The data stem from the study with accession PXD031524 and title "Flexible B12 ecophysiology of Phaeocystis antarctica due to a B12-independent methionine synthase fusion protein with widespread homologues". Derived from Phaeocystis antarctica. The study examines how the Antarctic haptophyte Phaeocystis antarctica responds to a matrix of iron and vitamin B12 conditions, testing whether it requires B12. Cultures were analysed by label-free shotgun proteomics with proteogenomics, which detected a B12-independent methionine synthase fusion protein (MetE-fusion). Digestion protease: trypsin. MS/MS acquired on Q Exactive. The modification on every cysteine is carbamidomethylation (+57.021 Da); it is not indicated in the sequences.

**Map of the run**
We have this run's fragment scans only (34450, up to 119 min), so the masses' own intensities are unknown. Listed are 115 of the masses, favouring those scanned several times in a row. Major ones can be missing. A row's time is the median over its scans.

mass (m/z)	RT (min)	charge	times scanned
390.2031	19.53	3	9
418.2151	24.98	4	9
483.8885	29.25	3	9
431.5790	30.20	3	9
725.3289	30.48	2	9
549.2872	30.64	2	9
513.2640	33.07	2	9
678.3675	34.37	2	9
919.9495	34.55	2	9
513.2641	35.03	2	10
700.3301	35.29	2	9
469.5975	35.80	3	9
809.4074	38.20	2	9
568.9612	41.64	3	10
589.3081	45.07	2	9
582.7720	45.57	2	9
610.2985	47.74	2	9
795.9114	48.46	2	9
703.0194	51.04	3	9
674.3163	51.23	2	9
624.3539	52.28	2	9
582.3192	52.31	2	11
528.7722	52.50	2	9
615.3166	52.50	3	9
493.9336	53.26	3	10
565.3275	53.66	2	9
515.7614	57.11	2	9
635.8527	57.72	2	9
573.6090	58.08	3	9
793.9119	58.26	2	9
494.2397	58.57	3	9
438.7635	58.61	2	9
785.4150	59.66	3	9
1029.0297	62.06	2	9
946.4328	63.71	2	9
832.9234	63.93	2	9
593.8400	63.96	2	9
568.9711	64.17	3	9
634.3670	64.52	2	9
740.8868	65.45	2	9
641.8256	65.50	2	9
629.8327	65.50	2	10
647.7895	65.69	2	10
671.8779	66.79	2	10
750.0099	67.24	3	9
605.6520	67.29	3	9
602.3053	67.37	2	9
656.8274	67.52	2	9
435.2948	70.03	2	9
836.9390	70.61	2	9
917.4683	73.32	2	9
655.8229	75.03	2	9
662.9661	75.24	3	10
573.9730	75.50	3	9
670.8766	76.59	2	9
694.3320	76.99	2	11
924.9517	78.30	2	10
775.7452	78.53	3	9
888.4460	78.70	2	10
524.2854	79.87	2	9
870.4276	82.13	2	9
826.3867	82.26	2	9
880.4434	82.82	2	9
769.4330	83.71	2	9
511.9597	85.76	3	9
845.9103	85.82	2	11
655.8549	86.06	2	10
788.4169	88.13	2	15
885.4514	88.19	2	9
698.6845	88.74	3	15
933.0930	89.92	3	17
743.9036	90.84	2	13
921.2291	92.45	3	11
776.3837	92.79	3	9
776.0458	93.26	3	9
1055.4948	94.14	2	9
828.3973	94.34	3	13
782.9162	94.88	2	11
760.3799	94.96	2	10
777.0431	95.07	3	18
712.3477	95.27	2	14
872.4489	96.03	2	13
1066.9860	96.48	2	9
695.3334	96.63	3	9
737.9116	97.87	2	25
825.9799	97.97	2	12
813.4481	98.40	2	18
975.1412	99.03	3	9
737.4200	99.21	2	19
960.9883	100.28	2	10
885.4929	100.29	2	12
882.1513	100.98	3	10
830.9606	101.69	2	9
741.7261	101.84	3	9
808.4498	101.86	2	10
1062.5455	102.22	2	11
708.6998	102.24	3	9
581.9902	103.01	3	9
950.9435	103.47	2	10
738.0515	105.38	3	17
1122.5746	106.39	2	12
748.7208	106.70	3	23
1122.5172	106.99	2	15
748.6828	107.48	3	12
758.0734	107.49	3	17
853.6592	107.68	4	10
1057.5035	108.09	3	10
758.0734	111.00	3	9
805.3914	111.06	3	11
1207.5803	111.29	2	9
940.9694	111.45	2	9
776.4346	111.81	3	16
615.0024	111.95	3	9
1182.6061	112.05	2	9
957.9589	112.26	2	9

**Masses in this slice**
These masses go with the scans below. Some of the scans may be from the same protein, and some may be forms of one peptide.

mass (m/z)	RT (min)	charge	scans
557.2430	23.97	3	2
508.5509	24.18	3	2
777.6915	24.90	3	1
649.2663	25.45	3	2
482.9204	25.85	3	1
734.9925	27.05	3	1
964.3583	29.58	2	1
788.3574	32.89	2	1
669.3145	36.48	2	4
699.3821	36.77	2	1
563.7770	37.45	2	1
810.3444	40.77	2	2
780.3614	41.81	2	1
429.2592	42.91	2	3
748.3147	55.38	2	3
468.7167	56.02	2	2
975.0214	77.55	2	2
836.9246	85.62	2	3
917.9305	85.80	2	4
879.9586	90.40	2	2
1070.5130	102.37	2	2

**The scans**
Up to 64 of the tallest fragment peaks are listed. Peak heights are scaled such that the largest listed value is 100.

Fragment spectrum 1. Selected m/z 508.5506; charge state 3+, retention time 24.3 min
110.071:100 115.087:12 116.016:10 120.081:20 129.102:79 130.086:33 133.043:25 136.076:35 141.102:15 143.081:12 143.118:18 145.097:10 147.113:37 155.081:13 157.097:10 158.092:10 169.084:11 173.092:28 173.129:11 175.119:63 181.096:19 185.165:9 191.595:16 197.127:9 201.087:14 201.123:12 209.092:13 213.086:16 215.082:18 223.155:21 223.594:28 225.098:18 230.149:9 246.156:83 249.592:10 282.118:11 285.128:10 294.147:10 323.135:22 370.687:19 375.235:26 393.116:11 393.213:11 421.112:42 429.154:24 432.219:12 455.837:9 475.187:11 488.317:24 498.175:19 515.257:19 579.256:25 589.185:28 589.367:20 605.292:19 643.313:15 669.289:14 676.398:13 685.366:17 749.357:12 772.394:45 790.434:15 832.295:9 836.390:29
Top candidate: HSGM[Oxidation]CVSGLM[Oxidation]ADAR (99%)
Annotated peaks:
Imm-H 110.071
Imm-C(cam) 133.043
y1-NH3 158.092
y1 175.119
y3 2+ 181.096
b4 2+ 215.082
b2 225.098
y2 246.156
b3 282.118
b4 429.154
y4 432.219
y5-CH4SO 515.257
y5 579.256
b5 589.185
y7-CH4SO 685.366
y7 749.357
y8-CH4SO 772.394
b8 832.295
y8 836.390

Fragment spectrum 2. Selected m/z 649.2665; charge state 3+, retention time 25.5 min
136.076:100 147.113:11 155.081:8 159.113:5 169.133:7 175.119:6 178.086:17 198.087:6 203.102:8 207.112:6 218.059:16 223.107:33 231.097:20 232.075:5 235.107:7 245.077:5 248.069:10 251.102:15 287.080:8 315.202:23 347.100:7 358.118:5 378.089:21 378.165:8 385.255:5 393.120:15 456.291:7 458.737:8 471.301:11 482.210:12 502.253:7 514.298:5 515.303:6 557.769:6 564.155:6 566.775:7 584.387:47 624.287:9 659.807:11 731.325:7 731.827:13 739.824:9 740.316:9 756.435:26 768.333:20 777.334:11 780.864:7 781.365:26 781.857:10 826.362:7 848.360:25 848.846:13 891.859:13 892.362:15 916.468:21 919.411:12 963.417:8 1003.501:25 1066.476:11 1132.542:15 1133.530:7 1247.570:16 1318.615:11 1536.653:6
Top candidate: YSCGCADESCGDLRPAK (99%)
Annotated peaks:
Imm-Y 136.076
y1 147.113
int. CG 218.059
a2 223.107
int. CA 232.075
int. DE 245.077
int. SC 248.069
b2 251.102
y3 315.202
int. CAD 347.100
int. CGC 378.089
b3-H2O 393.120
y8 2+ 458.737
y4 471.301
y9 2+ 502.253
y10-H2O 2+ 557.769
y10 2+ 566.775
y5 584.387
y11 2+ 624.287
y12 2+ 659.807
y13 2+ 739.824
y7 756.435
y14 2+ 768.333
y16 2+ 891.859
y16 2+ M+1 892.362
y8 916.468
y9 1003.501
y10 1132.542
y11 1247.570
y12 1318.615

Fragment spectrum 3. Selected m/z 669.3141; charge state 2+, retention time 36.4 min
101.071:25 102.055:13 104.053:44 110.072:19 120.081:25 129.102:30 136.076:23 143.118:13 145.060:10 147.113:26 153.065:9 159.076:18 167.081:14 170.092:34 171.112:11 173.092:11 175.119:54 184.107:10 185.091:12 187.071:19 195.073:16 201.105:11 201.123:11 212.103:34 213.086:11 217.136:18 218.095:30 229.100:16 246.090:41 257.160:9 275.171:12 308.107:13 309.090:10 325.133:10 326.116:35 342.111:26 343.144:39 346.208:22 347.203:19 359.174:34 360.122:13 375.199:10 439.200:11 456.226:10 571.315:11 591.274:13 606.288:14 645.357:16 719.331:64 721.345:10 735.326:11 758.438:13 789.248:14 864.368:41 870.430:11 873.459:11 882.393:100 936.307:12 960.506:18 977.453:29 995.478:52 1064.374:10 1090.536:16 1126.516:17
Top candidate: NPMLYGASEAER (99%)
Annotated peaks:
Imm-E 102.055
Imm-M 104.053
Imm-Y 136.076
int. AS 159.076
y1 175.119
a2 184.107
b2-NH3 195.073
int. PM-CO 201.105
b2 212.103
int. PM 229.100
b3-H2O 325.133
b3-NH3 326.116
b3 343.144
y3 375.199
b4-NH3 439.200
b4 456.226
y5 591.274
y7 719.331
y8 882.393
y9 995.478
y10 1126.516

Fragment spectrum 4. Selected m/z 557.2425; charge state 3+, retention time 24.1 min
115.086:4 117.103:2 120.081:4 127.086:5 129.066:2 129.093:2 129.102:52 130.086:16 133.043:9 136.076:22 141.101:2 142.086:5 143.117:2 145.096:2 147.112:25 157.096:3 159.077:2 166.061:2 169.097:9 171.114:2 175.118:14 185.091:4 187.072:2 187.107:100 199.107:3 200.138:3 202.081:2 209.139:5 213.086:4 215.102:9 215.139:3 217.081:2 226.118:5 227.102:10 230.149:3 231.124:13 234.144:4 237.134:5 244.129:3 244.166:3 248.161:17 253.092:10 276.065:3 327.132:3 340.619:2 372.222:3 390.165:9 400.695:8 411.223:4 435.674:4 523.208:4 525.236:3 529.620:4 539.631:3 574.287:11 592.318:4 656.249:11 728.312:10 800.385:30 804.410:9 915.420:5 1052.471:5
Top candidate: DVCDKHDPEYYTK (99%)
Annotated peaks:
y1-H2O 129.102
y1-NH3 130.086
Imm-C(cam) 133.043
Imm-Y 136.076
y1 147.112
int. DP-CO 185.091
a2 187.107
int. PE-CO 199.107
int. DP 213.086
b2 215.102
int. PE 227.102
y2-H2O 230.149
int. DK 244.129
y2 248.161
int. HD 253.092
int. CD 276.065
int. YY 327.132
int. PEY 390.165
y6 2+ 400.695
y3 411.223
b7 2+ 435.674
y4 574.287
y11 2+ 728.312
y6 800.385
y7 915.420
y8 1052.471

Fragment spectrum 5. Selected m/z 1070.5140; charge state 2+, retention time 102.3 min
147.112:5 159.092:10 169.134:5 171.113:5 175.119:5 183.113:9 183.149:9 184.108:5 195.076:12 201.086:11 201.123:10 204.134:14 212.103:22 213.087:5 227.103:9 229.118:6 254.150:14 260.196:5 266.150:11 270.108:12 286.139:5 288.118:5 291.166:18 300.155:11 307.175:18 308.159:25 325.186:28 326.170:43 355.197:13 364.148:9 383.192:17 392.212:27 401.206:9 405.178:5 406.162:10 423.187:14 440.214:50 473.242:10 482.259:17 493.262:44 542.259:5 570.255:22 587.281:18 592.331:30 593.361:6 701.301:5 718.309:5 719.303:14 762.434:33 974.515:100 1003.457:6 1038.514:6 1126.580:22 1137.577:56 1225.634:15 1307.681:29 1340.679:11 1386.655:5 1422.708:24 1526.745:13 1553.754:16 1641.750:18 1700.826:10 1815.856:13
Top candidate: NPLDFMDGLYPDGIVTTSGK (99%)
Annotated peaks:
y1 147.112
int. GL 171.113
int. VT-H2O 183.113
a2 184.108
b2-NH3 195.076
int. VT 201.123
y2 204.134
b2 212.103
int. PD 213.087
int. LD 229.118
int. PDG 270.108
int. DGL 286.139
y3 291.166
b3-H2O 307.175
b3-NH3 308.159
b3 325.186
int. PLD 326.170
int. PDGI 383.192
y4 392.212
b4-NH3 423.187
b4 440.214
int. PLDF 473.242
int. PDGIV 482.259
y5 493.262
b5-NH3 570.255
b5 587.281
y6 592.331
b6-NH3 701.301
int. PLDFMD 719.303
y8 762.434
y10 974.515
b9 1003.457
y11 1137.577
y13 1307.681
y14 1422.708
y15 1553.754
y16 1700.826
y17 1815.856

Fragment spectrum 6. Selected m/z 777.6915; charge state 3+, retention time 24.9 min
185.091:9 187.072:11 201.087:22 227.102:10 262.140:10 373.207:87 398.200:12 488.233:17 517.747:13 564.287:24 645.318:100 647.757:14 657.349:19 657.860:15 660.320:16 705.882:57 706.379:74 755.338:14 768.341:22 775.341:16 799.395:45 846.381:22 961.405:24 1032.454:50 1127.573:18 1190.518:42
Top candidate: KAAASSEPGPSSASAADAADDTPEK (90%)
Annotated peaks:
int. PS 185.091
int. AD 187.072
int. EP 227.102
y3 373.207
b7 645.318
y7 775.341
b9 799.395
y8 846.381
y9 961.405
y10 1032.454
y12 1190.518

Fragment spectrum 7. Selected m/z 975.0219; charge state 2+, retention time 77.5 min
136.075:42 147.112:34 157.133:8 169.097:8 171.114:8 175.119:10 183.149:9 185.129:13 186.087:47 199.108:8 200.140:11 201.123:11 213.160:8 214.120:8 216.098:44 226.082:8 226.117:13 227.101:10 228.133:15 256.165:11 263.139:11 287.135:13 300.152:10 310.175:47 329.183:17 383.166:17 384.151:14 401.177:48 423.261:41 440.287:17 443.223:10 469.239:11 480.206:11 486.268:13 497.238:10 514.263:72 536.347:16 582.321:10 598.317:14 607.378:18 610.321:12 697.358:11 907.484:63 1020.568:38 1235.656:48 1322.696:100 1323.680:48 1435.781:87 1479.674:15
Top candidate: ANTNILSSQLGQDAIIYK (99%)
Annotated peaks:
Imm-Y 136.075
y1 147.112
int. AI-CO 157.133
int. LG 171.114
int. AI 185.129
b2 186.087
int. NI-CO 200.140
int. LS 201.123
int. NT 216.098
int. NI 228.133
b3 287.135
int. DAI 300.152
y2 310.175
int. TNI 329.183
b4-H2O 383.166
b4-NH3 384.151
b4 401.177
y3 423.261
int. NTNI 443.223
a5 486.268
b5-NH3 497.238
b5 514.263
y4 536.347
y5 607.378
b6-NH3 610.321
b7-NH3 697.358
y8 907.484
y9 1020.568
y11 1235.656
y12 1322.696
y13 1435.781

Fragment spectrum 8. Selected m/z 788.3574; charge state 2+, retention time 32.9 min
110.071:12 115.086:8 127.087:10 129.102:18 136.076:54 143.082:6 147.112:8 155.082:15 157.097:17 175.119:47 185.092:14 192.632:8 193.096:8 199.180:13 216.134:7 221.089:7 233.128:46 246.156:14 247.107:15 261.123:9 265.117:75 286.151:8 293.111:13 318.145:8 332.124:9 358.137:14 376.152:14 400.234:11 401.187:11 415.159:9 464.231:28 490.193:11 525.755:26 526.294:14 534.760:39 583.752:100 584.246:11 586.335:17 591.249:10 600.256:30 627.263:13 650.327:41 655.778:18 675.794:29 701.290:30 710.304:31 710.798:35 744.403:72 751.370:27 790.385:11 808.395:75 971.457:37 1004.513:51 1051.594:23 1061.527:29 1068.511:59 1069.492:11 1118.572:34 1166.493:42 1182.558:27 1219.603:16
Top candidate: EYTGGPYGTSVAM[Oxidation]AR (99%)
Annotated peaks:
Imm-Y 136.076
y1 175.119
y2 246.156
a2 265.117
b2 293.111
int. GPY 318.145
b3-H2O 376.152
y4 464.231
b5-H2O 490.193
y10-H2O 2+ 525.755
y10 2+ 534.760
y6 650.327
y8-CH4SO 744.403
y7 751.370
y8-H2O 790.385
y8 808.395
y9 971.457
y10-CH4SO 1004.513
y11-CH4SO 1061.527
y10 1068.511
y12 1182.558
y13-CH4SO 1219.603

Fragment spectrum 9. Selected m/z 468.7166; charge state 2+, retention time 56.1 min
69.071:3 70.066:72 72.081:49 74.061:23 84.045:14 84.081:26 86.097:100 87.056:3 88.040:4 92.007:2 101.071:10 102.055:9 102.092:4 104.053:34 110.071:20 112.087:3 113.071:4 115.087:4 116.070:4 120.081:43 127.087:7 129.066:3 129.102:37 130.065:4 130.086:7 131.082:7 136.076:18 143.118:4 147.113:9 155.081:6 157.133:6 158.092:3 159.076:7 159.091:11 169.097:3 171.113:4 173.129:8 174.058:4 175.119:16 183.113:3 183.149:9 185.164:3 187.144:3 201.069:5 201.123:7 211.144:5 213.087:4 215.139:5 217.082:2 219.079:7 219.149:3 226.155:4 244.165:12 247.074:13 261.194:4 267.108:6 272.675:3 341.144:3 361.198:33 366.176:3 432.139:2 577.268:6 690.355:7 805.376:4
Top candidate: MDITDWR (95%)
Annotated peaks:
Imm-T 74.061
Imm-L/I 86.097
Imm-D 88.040
Imm-M 104.053
Imm-R-NH3 112.087
y1-NH3 158.092
Imm-W 159.091
y1 175.119
a2 219.079
b2 247.074
y2 361.198
y4 577.268
y5 690.355
y6 805.376

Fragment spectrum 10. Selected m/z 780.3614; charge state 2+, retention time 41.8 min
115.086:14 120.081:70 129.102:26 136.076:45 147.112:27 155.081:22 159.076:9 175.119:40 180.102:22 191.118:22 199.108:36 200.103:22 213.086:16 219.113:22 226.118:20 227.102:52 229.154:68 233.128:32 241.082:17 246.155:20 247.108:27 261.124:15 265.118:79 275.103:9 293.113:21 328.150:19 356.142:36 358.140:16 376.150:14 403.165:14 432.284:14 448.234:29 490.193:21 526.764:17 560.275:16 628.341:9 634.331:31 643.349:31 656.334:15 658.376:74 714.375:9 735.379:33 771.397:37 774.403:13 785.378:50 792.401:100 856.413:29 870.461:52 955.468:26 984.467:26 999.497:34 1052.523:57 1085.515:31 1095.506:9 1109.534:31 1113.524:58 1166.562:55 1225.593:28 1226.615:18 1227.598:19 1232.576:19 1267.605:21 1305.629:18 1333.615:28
Relative to scan 8, this peptide measures about 15.99 Da lighter. The peaks in common include scan 8's b2, y1 and y2. Shifted by that mass: that scan's y4 to 448.234, y6 to 634.331, y7 to 735.379, y8 to 792.401, y9 to 955.468.
Top candidate: EYTGGPYGTSVAMAR (99%)
Annotated peaks:
Imm-Y 136.076
y1 175.119
y2 246.155
a2 265.118
b2-H2O 275.103
b2 293.113
b3-H2O 376.150
y4 448.234
b5-H2O 490.193
y10 2+ 526.764
y6 634.331
y7 735.379
y8 792.401
y9 955.468
y10 1052.523
y11 1109.534
y12 1166.562
y13 1267.605

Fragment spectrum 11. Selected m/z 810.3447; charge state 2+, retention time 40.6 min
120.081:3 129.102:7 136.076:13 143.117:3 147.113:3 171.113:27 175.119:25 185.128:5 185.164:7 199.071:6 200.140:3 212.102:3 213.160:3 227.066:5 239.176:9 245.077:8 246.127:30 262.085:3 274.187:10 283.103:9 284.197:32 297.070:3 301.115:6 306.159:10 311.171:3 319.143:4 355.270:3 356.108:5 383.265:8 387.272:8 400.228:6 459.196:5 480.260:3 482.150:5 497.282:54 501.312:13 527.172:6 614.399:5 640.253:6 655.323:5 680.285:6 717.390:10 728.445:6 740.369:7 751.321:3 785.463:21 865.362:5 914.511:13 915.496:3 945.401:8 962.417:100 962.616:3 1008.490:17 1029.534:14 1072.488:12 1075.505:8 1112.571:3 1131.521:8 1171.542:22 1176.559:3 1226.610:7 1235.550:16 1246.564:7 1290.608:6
Top candidate: EDEGNLPNANMEMR (99%)
Annotated peaks:
y1 175.119
b2-H2O 227.066
b2 245.077
int. EGN-H2O 283.103
int. EGN 301.115
y2 306.159
b3-H2O 356.108
b5-H2O 527.172
b6-H2O 640.253
y5 680.285
y6 751.321
y7 865.362
y8 962.417
y9 1075.505
y10-H2O 1171.542
y11 1246.564
Likely also present: VALVYGQM[Oxidation]NEPPGAR, charge 2, m/z 809.41; its peaks: b2 171.113, b3 284.197, b4 383.265, y4 400.228, y5 497.282, y7 740.369, y10 1072.488, y11 1235.550

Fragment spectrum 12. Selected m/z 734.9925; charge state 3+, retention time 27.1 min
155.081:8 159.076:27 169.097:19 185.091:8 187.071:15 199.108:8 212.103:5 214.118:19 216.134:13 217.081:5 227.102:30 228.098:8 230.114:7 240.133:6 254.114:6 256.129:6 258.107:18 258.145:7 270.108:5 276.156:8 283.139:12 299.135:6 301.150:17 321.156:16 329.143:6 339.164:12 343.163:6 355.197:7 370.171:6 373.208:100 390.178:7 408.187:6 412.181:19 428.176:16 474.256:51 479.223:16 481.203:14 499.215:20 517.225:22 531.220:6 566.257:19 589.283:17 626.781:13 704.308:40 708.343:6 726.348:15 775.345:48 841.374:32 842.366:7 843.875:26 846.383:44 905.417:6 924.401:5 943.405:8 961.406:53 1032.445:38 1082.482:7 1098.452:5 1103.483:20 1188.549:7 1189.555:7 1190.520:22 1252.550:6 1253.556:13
Relative to scan 6, this peptide measures about 128.10 Da lighter. The peaks in common include scan 6's y3, y7, y8, y9, y10 and y12. Shifted by that mass: scan 6's b7 to 517.225 (b6 here).
Top candidate: AAASSEPGPSSASAADAADDTPEK (99%)
Annotated peaks:
int. PG 155.081
int. AS 159.076
int. PS 185.091
int. AD 187.071
int. TP 199.108
int. AAS-H2O 212.103
b3 214.118
int. SE 217.081
int. EP 227.102
int. AAS 230.114
int. AAD 258.107
y2-H2O 258.145
y2 276.156
b4-H2O 283.139
b4 301.150
int. GPSS 329.143
int. PGPS 339.164
int. PSSA 343.163
y3-H2O 355.197
b5-H2O 370.171
y3 373.208
y4 474.256
b6-H2O 499.215
b6 517.225
y5 589.283
y6 704.308
y7 775.345
y18 2+ 843.875
y8 846.383
b11-H2O 924.401
y9-H2O 943.405
y9 961.406
y10 1032.445
b13-H2O 1082.482
y11 1103.483
y12 1190.520

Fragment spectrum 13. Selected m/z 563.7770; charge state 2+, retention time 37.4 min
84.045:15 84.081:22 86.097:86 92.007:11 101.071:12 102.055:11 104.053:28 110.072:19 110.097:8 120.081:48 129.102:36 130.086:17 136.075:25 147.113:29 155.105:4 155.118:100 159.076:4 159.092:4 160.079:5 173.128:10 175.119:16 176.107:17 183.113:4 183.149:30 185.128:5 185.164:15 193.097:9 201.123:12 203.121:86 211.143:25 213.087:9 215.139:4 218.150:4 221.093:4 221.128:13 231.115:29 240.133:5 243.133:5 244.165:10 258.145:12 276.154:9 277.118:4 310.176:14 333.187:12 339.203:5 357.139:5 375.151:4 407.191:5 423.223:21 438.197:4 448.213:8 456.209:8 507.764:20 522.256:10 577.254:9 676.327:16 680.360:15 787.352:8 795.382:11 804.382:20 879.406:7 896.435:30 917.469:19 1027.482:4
Top candidate: VMTDGTVFEK (99%)
Annotated peaks:
Imm-E-H2O 84.045
Imm-K-NH3 84.081
Imm-E 102.055
Imm-M 104.053
Imm-F 120.081
y1-H2O 129.102
y1-NH3 130.086
y1 147.113
a2 203.121
b2 231.115
y2-H2O 258.145
y2 276.154
int. TDGT 375.151
y3 423.223
y6 680.360
y7 795.382
y8-NH3 879.406
y8 896.435
y9 1027.482

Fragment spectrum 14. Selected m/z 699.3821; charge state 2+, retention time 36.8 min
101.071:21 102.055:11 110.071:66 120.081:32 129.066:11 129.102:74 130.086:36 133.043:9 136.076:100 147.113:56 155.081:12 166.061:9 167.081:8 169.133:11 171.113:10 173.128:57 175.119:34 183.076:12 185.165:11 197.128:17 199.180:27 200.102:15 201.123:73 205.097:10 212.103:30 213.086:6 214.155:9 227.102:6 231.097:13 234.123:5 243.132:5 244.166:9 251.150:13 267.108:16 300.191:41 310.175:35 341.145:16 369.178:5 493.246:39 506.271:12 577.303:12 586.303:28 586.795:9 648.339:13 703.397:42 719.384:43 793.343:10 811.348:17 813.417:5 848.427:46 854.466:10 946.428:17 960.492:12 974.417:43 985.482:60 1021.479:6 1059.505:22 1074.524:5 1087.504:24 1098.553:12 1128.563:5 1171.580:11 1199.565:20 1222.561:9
Top candidate: SIVIHEAAAPYAR (99%)
Annotated peaks:
Imm-E 102.055
Imm-H 110.071
Imm-Y 136.076
a2 173.128
y1 175.119
b2 201.123
int. IH 251.150
int. HE 267.108
b3 300.191
y9 2+ 493.246
y4 506.271
y5 577.303
y6 648.339
y7 719.384
y8 848.427
y9 985.482

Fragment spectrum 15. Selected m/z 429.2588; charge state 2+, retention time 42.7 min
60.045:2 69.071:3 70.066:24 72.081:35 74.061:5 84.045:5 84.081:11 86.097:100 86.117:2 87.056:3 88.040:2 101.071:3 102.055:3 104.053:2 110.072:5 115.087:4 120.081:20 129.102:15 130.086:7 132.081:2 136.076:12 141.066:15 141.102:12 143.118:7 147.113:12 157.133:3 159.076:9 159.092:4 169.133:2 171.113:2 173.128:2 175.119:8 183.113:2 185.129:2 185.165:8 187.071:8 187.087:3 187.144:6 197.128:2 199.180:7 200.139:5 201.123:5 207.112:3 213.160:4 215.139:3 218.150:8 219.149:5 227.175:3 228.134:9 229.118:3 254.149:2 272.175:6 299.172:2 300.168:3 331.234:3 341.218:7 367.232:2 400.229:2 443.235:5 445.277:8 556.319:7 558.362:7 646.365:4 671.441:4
Top candidate: ADLINIAK (99%)
Annotated peaks:
Imm-K-NH3 84.081
Imm-L/I 86.097
Imm-N 87.056
Imm-D 88.040
y1-H2O 129.102
y1-NH3 130.086
y1 147.113
a2 159.076
b2 187.071
y2-H2O 200.139
y2-NH3 201.123
y2 218.150
int. NIA 299.172
y3 331.234
int. LIN 341.218
y4 445.277
y5 558.362
y6 671.441

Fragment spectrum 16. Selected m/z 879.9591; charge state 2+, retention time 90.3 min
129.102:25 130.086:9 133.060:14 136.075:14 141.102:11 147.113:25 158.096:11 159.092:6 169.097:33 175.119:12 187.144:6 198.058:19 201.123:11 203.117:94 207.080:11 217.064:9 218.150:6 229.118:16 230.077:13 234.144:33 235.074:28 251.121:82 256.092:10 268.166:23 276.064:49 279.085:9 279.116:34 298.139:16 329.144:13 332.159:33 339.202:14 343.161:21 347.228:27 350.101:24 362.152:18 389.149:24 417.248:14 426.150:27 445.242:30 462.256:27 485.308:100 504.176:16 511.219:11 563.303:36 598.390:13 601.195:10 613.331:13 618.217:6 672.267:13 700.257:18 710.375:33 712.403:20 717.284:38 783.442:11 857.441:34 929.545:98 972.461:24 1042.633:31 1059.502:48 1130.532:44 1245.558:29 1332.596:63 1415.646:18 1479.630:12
Top candidate: DCLDNVIPAYLPAVAK (99%)
Annotated peaks:
y1-H2O 129.102
y1-NH3 130.086
Imm-Y 136.075
y1 147.113
y2-NH3 201.123
y2 218.150
int. PAV 268.166
b2 276.064
int. DNV 329.144
int. PAY 332.159
int. PAVA 339.202
int. LDN 343.161
b3 389.149
int. IPAY 445.242
y5 485.308
b4 504.176
y6 598.390
b5-NH3 601.195
int. PAYLPA 613.331
b5 618.217
b6-NH3 700.257
b6 717.284
y9 929.545
y10 1042.633
Likely also present: FMM[Oxidation]SDASDFFTDLSK, charge 2, m/z 879.37; its peaks: y2 234.144, b2 279.116, y3 347.228, b3 426.150, y4 462.256, y5 563.303, y6 710.375, y7 857.441, y8 972.461, y9 1059.502, y10 1130.532, y11 1245.558, y12 1332.596, y13 1479.630

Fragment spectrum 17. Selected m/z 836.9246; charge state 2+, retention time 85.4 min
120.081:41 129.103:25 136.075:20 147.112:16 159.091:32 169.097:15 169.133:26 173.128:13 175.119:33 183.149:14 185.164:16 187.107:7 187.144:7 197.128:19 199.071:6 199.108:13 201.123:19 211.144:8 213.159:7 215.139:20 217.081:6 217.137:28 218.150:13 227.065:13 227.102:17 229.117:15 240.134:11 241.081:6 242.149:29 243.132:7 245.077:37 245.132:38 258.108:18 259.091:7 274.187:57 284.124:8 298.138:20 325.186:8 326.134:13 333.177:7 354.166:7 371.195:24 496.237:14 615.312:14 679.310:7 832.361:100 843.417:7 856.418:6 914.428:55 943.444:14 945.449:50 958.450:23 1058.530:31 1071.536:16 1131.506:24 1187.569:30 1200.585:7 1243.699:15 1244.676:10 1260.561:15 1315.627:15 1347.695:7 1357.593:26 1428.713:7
Top candidate: LMLQEILPCEGDVR (99%)
Annotated peaks:
y1 175.119
a2 217.137
b2 245.132
y2 274.187
int. LQE 371.195
b5 615.312
y7 832.361
y8 945.449
y9 1058.530
y10 1187.569
y11 1315.627
y12 1428.713
Likely also present: EDVEEIDSLFYDAK, charge 2, m/z 836.88; its peaks: y1 147.112, y2 218.150, b2 245.077, y3 333.177, y4 496.237, y8 958.450, y9 1071.536, y10 1200.585

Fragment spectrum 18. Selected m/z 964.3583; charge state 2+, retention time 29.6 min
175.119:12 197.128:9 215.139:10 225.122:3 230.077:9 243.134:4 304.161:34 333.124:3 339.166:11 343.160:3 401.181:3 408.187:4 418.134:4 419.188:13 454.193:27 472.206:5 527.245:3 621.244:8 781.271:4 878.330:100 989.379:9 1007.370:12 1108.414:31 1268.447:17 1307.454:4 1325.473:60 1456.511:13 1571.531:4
Top candidate: ELNDMGCTEPCSDDER (99%)
Annotated peaks:
y1 175.119
a2 215.139
b2-H2O 225.122
int. ND 230.077
b2 243.134
y2 304.161
b3-H2O 339.166
int. LND 343.160
y3-H2O 401.181
y3 419.188
b4-H2O 454.193
b4 472.206
y5 621.244
y6 781.271
y7 878.330
y8 1007.370
y9 1108.414
y10 1268.447
b11 1307.454
y11 1325.473
y12 1456.511
y13 1571.531

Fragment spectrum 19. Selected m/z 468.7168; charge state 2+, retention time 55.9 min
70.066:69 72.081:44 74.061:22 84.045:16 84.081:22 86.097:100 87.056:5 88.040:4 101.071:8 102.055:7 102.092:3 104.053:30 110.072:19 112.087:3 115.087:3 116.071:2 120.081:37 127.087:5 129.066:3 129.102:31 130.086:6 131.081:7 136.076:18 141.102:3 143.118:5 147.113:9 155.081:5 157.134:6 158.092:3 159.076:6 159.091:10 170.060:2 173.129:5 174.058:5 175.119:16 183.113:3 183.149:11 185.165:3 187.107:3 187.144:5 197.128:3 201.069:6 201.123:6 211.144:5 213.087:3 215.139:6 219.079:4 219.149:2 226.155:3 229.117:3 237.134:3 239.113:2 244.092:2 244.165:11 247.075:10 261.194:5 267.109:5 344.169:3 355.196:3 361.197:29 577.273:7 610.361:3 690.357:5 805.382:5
The same precursor as scan 9 and at about the same time. The peaks in common include that scan's b2, y1, y2, y4, y5 and y6.
Top candidate: MDITDWR (98%)
Annotated peaks:
Imm-T 74.061
Imm-L/I 86.097
Imm-D 88.040
Imm-M 104.053
Imm-R-NH3 112.087
y1-NH3 158.092
Imm-W 159.091
y1 175.119
a2 219.079
b2 247.075
y2-NH3 344.169
y2 361.197
y4 577.273
y5 690.357
y6 805.382

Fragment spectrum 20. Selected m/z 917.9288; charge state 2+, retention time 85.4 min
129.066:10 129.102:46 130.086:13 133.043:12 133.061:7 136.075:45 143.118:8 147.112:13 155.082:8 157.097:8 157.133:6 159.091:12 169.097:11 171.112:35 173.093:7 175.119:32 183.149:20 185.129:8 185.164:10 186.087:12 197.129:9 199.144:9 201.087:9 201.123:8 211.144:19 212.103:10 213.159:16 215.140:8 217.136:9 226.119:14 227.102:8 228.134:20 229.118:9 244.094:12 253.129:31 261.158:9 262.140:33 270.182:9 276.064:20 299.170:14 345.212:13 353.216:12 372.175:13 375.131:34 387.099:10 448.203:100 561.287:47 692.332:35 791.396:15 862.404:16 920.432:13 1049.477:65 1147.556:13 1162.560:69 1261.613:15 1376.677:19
Top candidate: LGQCDVIEEVMIGEDK (99%)
Annotated peaks:
y1-H2O 129.102
y1-NH3 130.086
Imm-C(cam) 133.043
a2 143.118
y1 147.112
b2 171.112
int. VI-CO 185.164
int. GQ 186.087
int. EV-CO 201.123
int. VI 213.159
int. EV 229.118
y2 262.140
int. CD 276.064
b3 299.170
int. IEE 372.175
int. CDV 375.131
y4 448.203
y5 561.287
y6 692.332
y7 791.396
y8 920.432
y9 1049.477
y10 1162.560
y12 1376.677

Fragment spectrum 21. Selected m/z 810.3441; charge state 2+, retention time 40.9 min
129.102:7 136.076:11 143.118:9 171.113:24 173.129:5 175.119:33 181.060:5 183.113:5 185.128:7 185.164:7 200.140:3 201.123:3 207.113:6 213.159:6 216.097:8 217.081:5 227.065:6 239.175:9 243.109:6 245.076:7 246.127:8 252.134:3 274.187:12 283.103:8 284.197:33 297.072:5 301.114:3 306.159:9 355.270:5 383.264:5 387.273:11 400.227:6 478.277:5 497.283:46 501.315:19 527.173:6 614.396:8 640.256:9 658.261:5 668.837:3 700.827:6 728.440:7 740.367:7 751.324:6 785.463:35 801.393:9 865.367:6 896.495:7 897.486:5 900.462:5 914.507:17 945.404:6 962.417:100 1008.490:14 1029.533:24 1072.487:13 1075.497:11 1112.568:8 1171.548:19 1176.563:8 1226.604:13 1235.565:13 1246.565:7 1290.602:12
The same precursor as scan 11 and at about the same time. Recurring here: scan 11's b2, y1, y2, y6, y7, y8, y9 and y11.
Top candidate: EDEGNLPNANMEMR (99%)
Annotated peaks:
y1 175.119
a2 217.081
b2-H2O 227.065
b2 245.076
int. EGN-H2O 283.103
int. EGN 301.114
y2 306.159
b5-H2O 527.173
b6-H2O 640.256
b6 658.261
y6 751.324
y7 865.367
y8 962.417
y9 1075.497
y11 1246.565
Likely also present: VALVYGQM[Oxidation]NEPPGAR, charge 2, m/z 809.41; its peaks: b2 171.113, b3 284.197, b4 383.264, y4 400.227, y5 497.283, y7 740.367, y10 1072.487

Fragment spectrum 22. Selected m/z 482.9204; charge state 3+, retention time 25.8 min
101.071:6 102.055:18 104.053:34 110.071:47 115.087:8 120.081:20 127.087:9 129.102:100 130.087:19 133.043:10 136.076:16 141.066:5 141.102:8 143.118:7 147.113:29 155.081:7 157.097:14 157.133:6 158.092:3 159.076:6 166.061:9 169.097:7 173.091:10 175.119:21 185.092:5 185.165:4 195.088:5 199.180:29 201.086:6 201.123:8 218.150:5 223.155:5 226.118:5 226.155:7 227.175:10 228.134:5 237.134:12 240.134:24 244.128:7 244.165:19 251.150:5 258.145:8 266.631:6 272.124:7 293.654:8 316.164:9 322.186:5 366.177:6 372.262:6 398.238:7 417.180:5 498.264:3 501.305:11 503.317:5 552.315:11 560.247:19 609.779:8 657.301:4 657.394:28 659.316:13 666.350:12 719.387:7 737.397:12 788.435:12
Top candidate: CKDGVVMGVEKPK (99%)
Annotated peaks:
Imm-E 102.055
Imm-M 104.053
y1-H2O 129.102
y1-NH3 130.087
a1 133.043
y1 147.113
y2-H2O 226.155
y2 244.165
int. DGV 272.124
y3 372.262
int. MGVE 417.180
y4 501.305
b5 560.247
y6 657.394
b6 659.316
y7 788.435

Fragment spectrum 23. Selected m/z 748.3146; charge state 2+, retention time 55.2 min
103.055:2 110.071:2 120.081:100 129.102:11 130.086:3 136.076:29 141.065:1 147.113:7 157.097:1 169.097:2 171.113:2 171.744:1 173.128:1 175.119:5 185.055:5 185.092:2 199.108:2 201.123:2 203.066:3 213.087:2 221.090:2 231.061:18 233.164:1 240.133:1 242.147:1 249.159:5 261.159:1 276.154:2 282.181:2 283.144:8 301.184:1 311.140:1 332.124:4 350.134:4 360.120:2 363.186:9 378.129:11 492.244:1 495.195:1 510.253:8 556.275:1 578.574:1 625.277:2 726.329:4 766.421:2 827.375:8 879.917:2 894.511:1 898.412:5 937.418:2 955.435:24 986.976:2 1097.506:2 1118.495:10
Top candidate: not identified

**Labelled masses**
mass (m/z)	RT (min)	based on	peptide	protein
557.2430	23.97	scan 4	DVCDKHDPEYYTK	coproporphyrinogen oxidase (A0A7S0EH10)
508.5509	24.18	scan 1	HSGM[Oxidation]CVSGLM[Oxidation]ADAR	Proteasome subunit alpha type (A0A7S0E4D6)
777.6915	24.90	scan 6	KAAASSEPGPSSASAADAADDTPEK	Calnexin (A0A7S0EX73)
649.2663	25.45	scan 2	YSCGCADESCGDLRPAK	Uncharacterized protein (A0A7S0HZF2)
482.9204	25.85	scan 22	CKDGVVMGVEKPK	Proteasome subunit alpha type (A0A7S0E4D6)
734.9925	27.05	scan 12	AAASSEPGPSSASAADAADDTPEK	Calnexin (A0A7S0EX73)
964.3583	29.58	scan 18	ELNDMGCTEPCSDDER	Uncharacterized protein (A0A7S0HZF2)
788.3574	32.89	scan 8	EYTGGPYGTSVAM[Oxidation]AR	Uncharacterized protein (A0A7S0HZF2)
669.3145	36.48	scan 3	NPMLYGASEAER	Helicase C-terminal domain-containing protein (A0A7S0F2S2)
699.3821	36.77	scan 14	SIVIHEAAAPYAR	Superoxide dismutase copper/zinc binding domain-containing protein (A0A7S0NFT1)
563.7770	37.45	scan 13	VMTDGTVFEK	coproporphyrinogen oxidase (A0A7S0EH10)
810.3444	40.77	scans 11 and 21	EDEGNLPNANMEMR	coproporphyrinogen oxidase (A0A7S0EH10)
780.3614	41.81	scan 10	EYTGGPYGTSVAMAR	Uncharacterized protein (A0A7S0HZF2)
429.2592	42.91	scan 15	ADLINIAK	CCT-beta (A0A7S0NE50)
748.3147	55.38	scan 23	unassigned	-
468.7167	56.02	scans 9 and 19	MDITDWR	ABC transporter domain-containing protein (A0A7S0EGY2)
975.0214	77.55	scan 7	ANTNILSSQLGQDAIIYK	Uncharacterized protein (A0A7S0HFC4)
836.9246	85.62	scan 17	LMLQEILPCEGDVR	ABC transporter domain-containing protein (A0A7S0EGY2)
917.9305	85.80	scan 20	LGQCDVIEEVMIGEDK	CCT-beta (A0A7S0NE50)
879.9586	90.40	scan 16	DCLDNVIPAYLPAVAK	coproporphyrinogen oxidase (A0A7S0EH10)
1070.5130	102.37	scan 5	NPLDFMDGLYPDGIVTTSGK	ABC transporter domain-containing protein (A0A7S0EGY2)

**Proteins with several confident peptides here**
- Scans 1 and 22: 2 peptides of Proteasome subunit alpha type (PANT1444_LOCUS3199, A0A7S0E4D6). These scans cover residues 61-73 and 92-105 of its 268 residues.
- Scans 2, 8, 10 and 18: 3 peptides of Uncharacterized protein (PANT1444_LOCUS18593, A0A7S0HZF2). These scans cover residues 59-73 and 106-138 of its 165 residues.
- Scans 4, 11, 13, 16 and 21: 4 peptides of coproporphyrinogen oxidase (PANT1444_LOCUS7953, A0A7S0EH10). These scans cover residues 84-97, 140-149, 248-260 and 302-317 of its 398 residues.
- Scans 5, 9, 17 and 19: 3 peptides of ABC transporter domain-containing protein (PANT1444_LOCUS7884, A0A7S0EGY2). These scans cover residues 133-146, 169-188 and 191-197 of its 611 residues.
- Scans 6 and 12: 2 peptides of Calnexin (PANT1444_LOCUS12933, A0A7S0EX73). These scans cover residues 497-521 of its 538 residues.
- Scans 15 and 20: 2 peptides of CCT-beta (PANT1444_LOCUS19259, A0A7S0NE50). These scans cover residues 157-164 and 344-359 of its 532 residues.